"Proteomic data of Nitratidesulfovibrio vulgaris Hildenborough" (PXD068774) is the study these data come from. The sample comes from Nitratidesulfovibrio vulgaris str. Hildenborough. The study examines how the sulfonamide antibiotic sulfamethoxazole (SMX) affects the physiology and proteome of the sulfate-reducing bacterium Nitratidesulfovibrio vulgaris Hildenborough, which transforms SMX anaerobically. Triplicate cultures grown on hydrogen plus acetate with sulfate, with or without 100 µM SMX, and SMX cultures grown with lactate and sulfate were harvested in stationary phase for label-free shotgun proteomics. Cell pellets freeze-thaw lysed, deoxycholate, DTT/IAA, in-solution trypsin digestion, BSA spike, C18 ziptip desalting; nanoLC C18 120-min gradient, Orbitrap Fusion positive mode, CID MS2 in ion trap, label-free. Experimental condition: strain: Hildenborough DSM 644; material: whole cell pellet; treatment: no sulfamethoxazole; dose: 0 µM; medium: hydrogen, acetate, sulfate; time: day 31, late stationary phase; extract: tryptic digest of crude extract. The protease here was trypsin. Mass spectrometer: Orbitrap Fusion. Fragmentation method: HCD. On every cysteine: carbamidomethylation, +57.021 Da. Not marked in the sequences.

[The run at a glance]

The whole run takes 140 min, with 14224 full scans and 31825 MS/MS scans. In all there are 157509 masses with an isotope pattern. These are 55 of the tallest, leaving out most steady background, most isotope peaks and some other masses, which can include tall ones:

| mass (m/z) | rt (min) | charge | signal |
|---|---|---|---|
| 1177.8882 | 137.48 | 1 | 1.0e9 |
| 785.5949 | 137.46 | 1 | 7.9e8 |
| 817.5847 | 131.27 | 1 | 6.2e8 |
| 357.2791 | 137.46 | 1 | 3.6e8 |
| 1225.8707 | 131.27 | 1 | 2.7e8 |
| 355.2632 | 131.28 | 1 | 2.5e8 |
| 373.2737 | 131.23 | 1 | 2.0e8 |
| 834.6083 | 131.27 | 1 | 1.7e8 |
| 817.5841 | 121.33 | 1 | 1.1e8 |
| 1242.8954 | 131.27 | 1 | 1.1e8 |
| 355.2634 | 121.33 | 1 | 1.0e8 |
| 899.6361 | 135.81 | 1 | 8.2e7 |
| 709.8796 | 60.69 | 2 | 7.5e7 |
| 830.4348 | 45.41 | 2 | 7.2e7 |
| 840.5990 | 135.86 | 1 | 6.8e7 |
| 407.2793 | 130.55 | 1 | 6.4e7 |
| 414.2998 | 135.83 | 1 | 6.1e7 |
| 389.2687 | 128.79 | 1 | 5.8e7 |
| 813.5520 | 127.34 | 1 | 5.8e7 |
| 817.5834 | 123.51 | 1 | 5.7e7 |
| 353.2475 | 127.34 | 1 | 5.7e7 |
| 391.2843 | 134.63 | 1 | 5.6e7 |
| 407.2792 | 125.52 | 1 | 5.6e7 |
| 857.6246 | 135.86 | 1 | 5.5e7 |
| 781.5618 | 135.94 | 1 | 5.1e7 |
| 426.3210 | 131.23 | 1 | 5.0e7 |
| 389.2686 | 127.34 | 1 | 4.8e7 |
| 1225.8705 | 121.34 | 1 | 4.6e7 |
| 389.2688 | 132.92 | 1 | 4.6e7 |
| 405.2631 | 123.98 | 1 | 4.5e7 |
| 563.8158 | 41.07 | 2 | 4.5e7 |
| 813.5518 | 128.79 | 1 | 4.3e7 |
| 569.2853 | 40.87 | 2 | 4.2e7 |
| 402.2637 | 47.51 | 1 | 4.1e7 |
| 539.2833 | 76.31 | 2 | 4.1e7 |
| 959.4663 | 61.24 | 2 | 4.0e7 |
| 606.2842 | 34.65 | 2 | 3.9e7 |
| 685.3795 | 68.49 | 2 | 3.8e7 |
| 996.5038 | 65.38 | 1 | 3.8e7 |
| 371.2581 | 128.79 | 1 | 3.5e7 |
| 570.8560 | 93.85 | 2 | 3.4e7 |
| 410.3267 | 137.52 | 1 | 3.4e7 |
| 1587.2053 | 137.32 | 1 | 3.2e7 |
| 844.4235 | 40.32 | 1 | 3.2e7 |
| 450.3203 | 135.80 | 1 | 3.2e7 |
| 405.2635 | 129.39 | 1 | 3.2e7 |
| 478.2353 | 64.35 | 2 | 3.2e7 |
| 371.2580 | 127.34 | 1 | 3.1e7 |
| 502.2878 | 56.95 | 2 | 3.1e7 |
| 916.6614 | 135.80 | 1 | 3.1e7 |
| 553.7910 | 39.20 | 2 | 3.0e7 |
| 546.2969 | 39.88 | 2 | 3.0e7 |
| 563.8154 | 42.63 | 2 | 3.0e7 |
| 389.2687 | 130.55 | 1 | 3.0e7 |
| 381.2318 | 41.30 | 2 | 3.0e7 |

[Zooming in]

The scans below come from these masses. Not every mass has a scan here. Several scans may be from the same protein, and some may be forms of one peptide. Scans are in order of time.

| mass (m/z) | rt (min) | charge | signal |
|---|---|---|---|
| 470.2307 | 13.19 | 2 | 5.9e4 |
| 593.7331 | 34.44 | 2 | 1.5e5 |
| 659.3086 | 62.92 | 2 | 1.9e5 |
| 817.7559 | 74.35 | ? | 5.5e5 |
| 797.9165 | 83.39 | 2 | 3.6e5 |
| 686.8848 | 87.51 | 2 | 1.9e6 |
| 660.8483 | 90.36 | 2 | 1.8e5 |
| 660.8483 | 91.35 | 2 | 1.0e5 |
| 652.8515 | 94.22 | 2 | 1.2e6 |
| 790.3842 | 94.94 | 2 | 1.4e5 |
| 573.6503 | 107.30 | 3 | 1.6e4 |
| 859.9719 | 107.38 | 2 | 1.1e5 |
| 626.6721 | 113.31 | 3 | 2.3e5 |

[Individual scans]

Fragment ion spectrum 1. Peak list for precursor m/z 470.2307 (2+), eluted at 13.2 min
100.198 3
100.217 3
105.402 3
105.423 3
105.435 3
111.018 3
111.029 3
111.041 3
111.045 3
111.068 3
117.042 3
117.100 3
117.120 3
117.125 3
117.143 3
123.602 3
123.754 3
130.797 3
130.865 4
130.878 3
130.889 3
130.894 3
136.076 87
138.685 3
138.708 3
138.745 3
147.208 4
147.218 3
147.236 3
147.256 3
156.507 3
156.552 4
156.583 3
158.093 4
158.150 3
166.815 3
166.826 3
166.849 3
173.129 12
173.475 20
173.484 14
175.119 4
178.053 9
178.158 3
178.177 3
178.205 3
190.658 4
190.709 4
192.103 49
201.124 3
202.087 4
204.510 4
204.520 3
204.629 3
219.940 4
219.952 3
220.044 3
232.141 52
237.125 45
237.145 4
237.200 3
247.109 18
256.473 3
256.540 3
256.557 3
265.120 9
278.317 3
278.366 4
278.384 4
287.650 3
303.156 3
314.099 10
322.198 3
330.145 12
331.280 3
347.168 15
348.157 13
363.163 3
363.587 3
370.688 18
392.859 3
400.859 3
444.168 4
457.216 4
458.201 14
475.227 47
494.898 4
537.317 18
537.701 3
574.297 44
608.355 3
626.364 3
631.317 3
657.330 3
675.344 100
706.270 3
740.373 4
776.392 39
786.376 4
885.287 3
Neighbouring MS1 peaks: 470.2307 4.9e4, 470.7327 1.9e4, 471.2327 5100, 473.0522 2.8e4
Peptide call: YTTVQDGR 0.99
Protein: Glyceraldehyde-3-phosphate dehydrogenase (gap-1, Q72EL3)
Labelled peaks:
- 136.08: Y immonium
- 158.09: y1-NH3
- 173.13: internal TV-CO
- 175.12: y1
- 201.12: internal TV
- 232.14: y2
- 237.13: a2
- 247.11: b2-H2O
- 265.12: b2
- 287.65: y5(2+)
- 330.15: y3-NH3
- 347.17: y3
- 348.16: b3-H2O
- 457.22: y4-H2O
- 458.20: y4-NH3
- 475.23: y4
- 574.30: y5
- 657.33: y6-H2O
- 675.34: y6
- 776.39: y7

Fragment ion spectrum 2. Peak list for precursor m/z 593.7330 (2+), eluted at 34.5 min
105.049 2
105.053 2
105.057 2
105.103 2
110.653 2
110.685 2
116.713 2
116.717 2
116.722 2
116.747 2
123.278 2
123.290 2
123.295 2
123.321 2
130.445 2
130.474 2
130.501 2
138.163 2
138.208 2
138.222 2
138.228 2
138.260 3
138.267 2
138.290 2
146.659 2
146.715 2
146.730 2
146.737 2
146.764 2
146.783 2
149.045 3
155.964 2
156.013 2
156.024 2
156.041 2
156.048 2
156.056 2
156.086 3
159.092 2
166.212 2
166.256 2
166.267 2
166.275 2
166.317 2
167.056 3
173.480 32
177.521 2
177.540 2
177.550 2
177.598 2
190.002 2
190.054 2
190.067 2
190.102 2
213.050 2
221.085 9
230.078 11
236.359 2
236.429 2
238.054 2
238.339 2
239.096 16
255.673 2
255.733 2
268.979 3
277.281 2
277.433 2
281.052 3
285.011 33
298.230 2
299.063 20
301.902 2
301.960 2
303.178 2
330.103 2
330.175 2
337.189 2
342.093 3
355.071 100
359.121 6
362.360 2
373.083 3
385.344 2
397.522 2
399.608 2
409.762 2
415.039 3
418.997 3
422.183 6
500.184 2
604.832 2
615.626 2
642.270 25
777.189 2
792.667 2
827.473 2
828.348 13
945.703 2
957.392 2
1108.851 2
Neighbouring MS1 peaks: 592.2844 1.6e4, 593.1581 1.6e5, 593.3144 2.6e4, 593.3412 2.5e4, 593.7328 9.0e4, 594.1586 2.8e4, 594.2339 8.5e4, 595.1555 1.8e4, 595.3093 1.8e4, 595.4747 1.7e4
Peptide call: DNEWGYSCR 0.95
Protein: Glyceraldehyde-3-phosphate dehydrogenase (gap-1, Q72EL3)
Labelled peaks:
- 159.09: W immonium
- 213.05: b2-NH3
- 230.08: b2
- 342.09: b3-NH3
- 359.12: b3
- 422.18: y3
- 642.27: y5
- 828.35: y6
- 957.39: y7

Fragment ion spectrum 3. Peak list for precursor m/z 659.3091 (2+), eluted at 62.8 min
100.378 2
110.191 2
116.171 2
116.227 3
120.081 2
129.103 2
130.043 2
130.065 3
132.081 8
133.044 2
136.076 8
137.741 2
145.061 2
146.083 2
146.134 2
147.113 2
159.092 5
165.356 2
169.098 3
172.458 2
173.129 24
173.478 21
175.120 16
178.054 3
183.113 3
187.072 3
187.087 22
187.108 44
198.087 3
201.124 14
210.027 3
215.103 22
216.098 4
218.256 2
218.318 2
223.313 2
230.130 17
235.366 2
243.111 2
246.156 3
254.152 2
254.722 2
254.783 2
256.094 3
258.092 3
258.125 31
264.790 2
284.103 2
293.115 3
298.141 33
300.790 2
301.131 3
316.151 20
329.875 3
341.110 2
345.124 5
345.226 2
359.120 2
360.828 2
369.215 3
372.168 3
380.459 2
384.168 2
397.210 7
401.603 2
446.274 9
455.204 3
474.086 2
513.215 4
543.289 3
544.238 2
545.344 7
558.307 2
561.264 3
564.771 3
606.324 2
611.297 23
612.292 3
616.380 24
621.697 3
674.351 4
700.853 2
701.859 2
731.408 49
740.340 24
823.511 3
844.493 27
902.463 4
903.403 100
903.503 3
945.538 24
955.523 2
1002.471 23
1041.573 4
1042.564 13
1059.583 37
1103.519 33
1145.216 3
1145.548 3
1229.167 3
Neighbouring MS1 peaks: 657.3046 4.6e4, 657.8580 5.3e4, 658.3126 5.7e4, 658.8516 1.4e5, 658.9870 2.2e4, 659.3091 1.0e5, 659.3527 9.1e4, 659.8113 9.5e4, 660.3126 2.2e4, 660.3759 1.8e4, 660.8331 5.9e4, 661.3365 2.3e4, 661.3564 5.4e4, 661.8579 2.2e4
Peptide call: DVTVYESWYR 0.99
Protein: N-acetyl-gamma-glutamyl-phosphate reductase (argC, Q72ES7)
Labelled peaks:
- 136.08: Y immonium
- 159.09: W immonium
- 173.13: internal VT-CO
- 175.12: y1
- 183.11: internal VT-H2O
- 187.11: a2
- 201.12: internal VT
- 215.10: b2
- 293.12: internal YE
- 298.14: b3-H2O
- 316.15: b3
- 397.21: b4-H2O
- 611.30: y4
- 740.34: y5
- 903.40: y6
- 1002.47: y7
- 1103.52: y8
Probable second peptide in the scan: AWNTLDAVTVAR [z=2] - y2 246.16, b2 258.13, y3 345.23, b3 372.17, y4 446.27, y5 545.34, y6 616.38, y7 731.41, y8 844.49, y9 945.54, y10 1059.58

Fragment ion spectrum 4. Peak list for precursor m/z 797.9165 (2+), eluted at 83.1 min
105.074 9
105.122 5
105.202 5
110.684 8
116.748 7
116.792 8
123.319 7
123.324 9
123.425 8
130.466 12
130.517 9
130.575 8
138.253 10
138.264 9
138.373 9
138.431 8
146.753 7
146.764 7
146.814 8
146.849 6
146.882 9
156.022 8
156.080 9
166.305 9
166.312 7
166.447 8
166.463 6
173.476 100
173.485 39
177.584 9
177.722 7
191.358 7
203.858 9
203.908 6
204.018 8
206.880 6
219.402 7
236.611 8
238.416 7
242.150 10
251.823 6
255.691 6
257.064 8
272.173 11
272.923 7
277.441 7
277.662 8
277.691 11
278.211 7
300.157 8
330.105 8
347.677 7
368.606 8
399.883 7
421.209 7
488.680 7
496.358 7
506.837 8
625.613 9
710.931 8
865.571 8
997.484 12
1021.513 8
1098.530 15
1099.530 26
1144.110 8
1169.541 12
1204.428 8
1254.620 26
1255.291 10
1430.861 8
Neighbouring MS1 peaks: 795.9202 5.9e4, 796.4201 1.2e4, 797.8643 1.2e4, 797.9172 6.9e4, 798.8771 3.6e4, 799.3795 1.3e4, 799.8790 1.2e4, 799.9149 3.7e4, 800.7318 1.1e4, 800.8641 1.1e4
Peptide call: AGLVGVTGYTGMELAR 0.90
Protein: N-acetyl-gamma-glutamyl-phosphate reductase (argC, Q72ES7)
Labelled peaks:
- 242.15: b3
- 997.48: y9
- 1098.53: y10
- 1254.62: y12

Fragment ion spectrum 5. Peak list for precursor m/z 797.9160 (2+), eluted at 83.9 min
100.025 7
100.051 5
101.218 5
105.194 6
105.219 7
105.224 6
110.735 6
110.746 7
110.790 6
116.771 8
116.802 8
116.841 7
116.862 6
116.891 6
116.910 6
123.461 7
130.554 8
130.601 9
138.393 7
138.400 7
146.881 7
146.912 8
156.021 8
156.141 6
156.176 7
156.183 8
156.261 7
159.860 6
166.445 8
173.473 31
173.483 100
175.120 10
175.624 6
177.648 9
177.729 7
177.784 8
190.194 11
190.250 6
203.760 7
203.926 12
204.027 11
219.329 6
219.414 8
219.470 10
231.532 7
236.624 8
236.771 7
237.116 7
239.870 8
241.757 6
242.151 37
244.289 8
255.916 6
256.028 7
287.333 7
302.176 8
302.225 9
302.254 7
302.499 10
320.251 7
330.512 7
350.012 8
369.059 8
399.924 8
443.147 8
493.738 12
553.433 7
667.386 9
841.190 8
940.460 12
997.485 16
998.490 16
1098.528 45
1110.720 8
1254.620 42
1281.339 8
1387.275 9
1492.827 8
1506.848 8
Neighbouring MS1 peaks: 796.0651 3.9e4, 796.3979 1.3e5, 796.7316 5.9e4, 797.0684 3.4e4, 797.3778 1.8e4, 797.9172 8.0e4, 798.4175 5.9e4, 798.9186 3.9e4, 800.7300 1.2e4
Same precursor as scan 4. Shared peaks include scan 4's b3, y9, y10 and y12.
Peptide call: AGLVGVTGYTGMELAR 0.90
Protein: N-acetyl-gamma-glutamyl-phosphate reductase (argC, Q72ES7)
Labelled peaks:
- 175.12: y1
- 242.15: b3
- 940.46: y8
- 997.49: y9
- 998.49: y9 M+1
- 1098.53: y10
- 1254.62: y12

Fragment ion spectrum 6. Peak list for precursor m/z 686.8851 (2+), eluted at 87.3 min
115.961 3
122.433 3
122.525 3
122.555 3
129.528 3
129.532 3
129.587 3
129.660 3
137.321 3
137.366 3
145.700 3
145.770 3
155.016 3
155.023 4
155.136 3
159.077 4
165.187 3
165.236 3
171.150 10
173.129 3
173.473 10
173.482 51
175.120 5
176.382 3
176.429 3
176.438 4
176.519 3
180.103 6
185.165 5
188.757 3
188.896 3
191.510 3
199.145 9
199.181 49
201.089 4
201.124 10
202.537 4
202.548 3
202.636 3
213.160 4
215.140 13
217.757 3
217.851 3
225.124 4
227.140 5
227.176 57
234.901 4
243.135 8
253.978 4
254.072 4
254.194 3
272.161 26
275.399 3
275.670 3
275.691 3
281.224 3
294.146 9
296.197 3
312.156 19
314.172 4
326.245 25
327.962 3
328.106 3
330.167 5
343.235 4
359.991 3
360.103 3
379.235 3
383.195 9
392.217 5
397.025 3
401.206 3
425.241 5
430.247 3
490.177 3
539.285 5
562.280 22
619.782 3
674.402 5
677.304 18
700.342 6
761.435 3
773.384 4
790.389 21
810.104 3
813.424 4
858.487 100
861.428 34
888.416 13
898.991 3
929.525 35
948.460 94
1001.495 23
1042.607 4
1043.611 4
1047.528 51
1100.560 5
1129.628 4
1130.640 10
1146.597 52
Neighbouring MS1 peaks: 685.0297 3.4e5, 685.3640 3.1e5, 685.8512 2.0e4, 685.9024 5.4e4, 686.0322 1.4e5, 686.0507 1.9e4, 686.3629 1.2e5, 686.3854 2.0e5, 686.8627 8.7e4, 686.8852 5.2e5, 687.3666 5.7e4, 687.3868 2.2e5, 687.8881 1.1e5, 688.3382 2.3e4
Peptide call: LIVVSAIDNLCR 0.99
Protein: N-acetyl-gamma-glutamyl-phosphate reductase (argC, Q72ES7)
Labelled peaks:
- 159.08: internal SA
- 171.15: internal VV-CO
- 175.12: y1
- 185.17: internal IV-CO
- 199.15: internal VV
- 199.18: a2
- 213.16: internal IV
- 227.18: b2
- 272.16: internal SAI
- 326.25: b3
- 562.28: y4
- 677.30: y5
- 790.39: y6
- 861.43: y7
- 948.46: y8
- 1047.53: y9
- 1146.60: y10

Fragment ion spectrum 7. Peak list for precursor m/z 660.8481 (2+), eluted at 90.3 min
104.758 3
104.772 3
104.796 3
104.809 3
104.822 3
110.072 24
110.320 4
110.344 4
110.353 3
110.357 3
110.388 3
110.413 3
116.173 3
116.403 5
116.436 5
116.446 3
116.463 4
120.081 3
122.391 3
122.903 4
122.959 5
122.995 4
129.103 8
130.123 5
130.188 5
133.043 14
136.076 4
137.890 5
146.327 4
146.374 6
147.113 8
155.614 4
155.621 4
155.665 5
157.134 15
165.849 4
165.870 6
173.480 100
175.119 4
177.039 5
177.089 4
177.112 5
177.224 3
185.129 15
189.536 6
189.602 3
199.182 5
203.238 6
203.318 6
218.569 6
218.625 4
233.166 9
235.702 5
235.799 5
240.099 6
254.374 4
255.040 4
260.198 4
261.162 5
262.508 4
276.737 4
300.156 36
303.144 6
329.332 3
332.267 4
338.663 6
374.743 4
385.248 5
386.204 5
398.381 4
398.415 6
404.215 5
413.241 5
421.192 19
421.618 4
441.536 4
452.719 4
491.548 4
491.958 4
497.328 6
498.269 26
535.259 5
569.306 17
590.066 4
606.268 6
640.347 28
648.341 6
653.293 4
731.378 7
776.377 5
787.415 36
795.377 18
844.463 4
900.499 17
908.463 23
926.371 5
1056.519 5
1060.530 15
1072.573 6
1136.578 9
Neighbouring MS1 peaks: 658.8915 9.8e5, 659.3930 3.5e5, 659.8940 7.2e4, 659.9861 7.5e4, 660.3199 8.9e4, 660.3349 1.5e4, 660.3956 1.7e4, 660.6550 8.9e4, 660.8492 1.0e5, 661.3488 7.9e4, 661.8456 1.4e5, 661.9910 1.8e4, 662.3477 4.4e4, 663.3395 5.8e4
Peptide call: LADLIM[+15.9949]LMQEK 0.99
Protein: Glyceraldehyde-3-phosphate dehydrogenase (gap-1, Q72EL3)
Labelled peaks:
- 129.10: y1-H2O
- 147.11: y1
- 157.13: a2
- 185.13: b2
- 300.16: b3
- 385.25: a4
- 386.20: y3-H2O
- 404.22: y3
- 413.24: b4
- 535.26: y4
- 648.34: y5
- 731.38: y6-CH4SO
- 795.38: y6
- 844.46: y7-CH4SO
- 908.46: y7
- 1072.57: y9-CH4SO
- 1136.58: y9

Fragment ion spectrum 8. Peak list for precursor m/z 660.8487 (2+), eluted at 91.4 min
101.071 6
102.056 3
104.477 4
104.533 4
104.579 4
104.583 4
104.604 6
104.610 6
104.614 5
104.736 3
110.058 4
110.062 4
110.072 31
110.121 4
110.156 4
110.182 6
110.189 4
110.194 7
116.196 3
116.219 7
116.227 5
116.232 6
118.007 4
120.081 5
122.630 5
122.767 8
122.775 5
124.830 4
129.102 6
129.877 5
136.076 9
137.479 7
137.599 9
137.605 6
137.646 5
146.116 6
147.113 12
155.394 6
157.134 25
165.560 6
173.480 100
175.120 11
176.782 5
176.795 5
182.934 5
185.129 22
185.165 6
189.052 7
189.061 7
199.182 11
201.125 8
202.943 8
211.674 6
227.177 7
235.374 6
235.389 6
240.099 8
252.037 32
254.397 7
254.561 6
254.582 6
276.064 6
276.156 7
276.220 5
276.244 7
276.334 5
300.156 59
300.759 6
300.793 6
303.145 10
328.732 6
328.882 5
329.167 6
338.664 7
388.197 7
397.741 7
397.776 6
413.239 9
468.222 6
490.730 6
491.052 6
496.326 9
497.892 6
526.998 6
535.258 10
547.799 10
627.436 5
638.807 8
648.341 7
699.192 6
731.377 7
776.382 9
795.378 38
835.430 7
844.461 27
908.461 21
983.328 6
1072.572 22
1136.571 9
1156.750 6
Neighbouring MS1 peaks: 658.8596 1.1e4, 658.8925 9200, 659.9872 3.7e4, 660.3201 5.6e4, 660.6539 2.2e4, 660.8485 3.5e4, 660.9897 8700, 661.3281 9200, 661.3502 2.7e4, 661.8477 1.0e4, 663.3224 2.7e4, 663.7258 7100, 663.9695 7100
The same precursor as scan 7. Shared peaks include scan 7's b3, b4, y1, y4, y5, y6, y7 and y9.
Peptide call: LADLIM[+15.9949]LMQEK 0.98
Protein: Glyceraldehyde-3-phosphate dehydrogenase (gap-1, Q72EL3)
Labelled peaks:
- 101.07: Q immonium
- 102.06: E immonium
- 129.10: y1-H2O
- 147.11: y1
- 157.13: a2
- 185.13: b2
- 276.16: y2
- 300.16: b3
- 413.24: b4
- 535.26: y4
- 648.34: y5
- 731.38: y6-CH4SO
- 795.38: y6
- 844.46: y7-CH4SO
- 908.46: y7
- 1072.57: y9-CH4SO
- 1136.57: y9

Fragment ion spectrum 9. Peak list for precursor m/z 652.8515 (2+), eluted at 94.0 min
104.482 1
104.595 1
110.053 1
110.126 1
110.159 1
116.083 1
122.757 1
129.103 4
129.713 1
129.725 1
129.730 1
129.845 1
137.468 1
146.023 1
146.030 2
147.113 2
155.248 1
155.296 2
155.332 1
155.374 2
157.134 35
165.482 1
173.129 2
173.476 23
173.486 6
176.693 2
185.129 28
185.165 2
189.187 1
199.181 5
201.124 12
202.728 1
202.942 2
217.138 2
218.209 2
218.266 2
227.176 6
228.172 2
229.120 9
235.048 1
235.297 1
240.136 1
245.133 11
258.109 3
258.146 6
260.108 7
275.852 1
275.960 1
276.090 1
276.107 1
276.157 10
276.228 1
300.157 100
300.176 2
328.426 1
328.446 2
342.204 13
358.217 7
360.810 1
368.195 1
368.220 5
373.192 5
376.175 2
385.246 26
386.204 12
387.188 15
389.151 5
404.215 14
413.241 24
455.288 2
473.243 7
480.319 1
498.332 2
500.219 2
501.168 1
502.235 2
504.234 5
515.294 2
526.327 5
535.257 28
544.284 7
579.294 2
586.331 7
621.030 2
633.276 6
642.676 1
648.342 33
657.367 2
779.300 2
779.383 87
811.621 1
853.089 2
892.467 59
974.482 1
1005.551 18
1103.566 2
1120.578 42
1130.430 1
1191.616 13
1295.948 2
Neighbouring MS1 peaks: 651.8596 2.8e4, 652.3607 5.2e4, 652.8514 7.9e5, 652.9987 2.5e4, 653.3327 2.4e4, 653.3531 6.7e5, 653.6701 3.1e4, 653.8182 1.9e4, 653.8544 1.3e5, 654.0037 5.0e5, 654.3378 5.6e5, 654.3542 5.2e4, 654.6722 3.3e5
Against scan 7, the neutral mass is about 15.99 Da lighter. Shared peaks include that scan's b2, b3, b4, y1, y3, y4 and y5. Moved by the same mass: scan 7's y6 to 779.38, y7 to 892.47, y9 to 1120.58.
Peptide call: LADLIMLMQEK 0.99
Protein: Glyceraldehyde-3-phosphate dehydrogenase (gap-1, Q72EL3)
Labelled peaks:
- 129.10: y1-H2O
- 147.11: y1
- 157.13: a2
- 185.13: b2
- 199.18: internal LI-CO
- 201.12: internal DL-CO
- 217.14: internal IM-CO
- 227.18: internal LI
- 229.12: internal DL
- 245.13: internal IM
- 258.11: internal QE
- 258.15: y2-H2O
- 260.11: internal MQ
- 276.16: y2
- 300.16: b3
- 342.20: internal DLI
- 358.22: internal LIM
- 373.19: internal LMQ
- 376.18: internal MLM
- 385.25: a4
- 386.20: y3-H2O
- 387.19: y3-NH3
- 389.15: internal MQE
- 404.22: y3
- 413.24: b4
- 473.24: internal DLIM
- 498.33: a5
- 502.24: internal LMQE
- 504.23: internal MLMQ
- 526.33: b5
- 535.26: y4
- 648.34: y5
- 657.37: b6
- 779.38: y6
- 892.47: y7
- 1005.55: y8
- 1120.58: y9
- 1191.62: y10

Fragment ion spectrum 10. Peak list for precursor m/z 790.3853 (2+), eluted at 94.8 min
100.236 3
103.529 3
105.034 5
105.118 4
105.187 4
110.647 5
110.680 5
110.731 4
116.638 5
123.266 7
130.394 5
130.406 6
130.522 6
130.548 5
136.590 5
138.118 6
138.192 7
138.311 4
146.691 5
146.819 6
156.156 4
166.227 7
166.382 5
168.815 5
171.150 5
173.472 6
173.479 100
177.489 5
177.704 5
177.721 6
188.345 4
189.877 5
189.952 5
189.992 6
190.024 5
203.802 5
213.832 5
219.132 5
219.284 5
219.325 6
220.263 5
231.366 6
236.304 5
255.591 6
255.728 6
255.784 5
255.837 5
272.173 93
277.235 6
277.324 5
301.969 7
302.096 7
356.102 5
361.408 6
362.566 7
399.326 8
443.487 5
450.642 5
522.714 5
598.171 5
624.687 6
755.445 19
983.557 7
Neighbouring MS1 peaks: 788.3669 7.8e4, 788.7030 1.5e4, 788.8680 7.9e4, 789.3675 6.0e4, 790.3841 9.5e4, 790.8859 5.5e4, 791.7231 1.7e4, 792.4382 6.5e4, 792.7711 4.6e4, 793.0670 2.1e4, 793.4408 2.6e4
Peptide call: GTMFCDIGLVVDPR 0.60
Protein: N-acetyl-gamma-glutamyl-phosphate reductase (argC, Q72ES7), if the peptide is right
Labelled peaks:
- 272.17: y2
- 755.45: y7
- 983.56: y9

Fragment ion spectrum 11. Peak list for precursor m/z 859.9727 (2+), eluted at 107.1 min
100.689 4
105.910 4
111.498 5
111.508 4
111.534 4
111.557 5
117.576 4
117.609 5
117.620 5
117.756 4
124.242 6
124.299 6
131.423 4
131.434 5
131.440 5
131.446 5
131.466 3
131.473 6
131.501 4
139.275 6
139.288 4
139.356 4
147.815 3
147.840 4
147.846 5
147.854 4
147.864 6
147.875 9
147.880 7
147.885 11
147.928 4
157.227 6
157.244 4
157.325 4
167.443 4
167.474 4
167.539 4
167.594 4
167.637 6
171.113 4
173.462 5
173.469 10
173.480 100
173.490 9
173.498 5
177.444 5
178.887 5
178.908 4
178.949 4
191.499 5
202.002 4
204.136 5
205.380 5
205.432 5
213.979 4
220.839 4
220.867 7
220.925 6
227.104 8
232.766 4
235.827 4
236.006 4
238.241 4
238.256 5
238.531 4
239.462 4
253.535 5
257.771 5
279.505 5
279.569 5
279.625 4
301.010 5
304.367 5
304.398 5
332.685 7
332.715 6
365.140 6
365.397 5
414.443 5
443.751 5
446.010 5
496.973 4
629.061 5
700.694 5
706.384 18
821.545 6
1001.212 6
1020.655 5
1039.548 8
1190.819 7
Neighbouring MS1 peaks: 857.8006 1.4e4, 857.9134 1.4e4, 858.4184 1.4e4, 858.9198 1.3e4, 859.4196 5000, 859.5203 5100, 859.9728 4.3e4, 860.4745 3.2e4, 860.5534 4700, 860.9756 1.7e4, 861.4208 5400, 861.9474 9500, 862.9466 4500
Peptide call: GLLPEAVYGLPELYGK 0.90
Protein: N-acetyl-gamma-glutamyl-phosphate reductase (argC, Q72ES7)
Labelled peaks:
- 171.11: b2
- 204.14: y2
- 706.38: y6
- 1039.55: y9

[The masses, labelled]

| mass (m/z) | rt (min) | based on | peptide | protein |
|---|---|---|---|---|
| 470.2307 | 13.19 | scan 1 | YTTVQDGR | gap-1 |
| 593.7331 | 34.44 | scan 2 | DNEWGYSCR | gap-1 |
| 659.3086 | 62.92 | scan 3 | DVTVYESWYR | argC |
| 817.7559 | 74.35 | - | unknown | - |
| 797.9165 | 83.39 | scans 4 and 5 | AGLVGVTGYTGMELAR | argC |
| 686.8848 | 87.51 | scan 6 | LIVVSAIDNLCR | argC |
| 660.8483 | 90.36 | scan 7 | LADLIM[+15.9949]LMQEK | gap-1 |
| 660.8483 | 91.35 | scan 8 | LADLIM[+15.9949]LMQEK | gap-1 |
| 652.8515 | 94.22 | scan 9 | LADLIMLMQEK | gap-1 |
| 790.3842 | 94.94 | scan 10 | GTMFCDIGLVVDPR (uncertain) | argC, if the peptide is right |
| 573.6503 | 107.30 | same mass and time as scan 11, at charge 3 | GLLPEAVYGLPELYGK | argC |
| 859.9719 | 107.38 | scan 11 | GLLPEAVYGLPELYGK | argC |
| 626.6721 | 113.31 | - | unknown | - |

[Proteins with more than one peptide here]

- Scans 1, 2, 7, 8 and 9: 3 peptides of Glyceraldehyde-3-phosphate dehydrogenase (gap-1, Q72EL3). These scans cover residues 301-308 and 317-336 of its 338 residues.
- Scans 3, 4, 5, 6 and 11: 4 peptides of N-acetyl-gamma-glutamyl-phosphate reductase (argC, Q72ES7). These scans cover residues 6-21, 110-119, 126-141 and 314-325 of its 354 residues. Scan 10 may belong here too.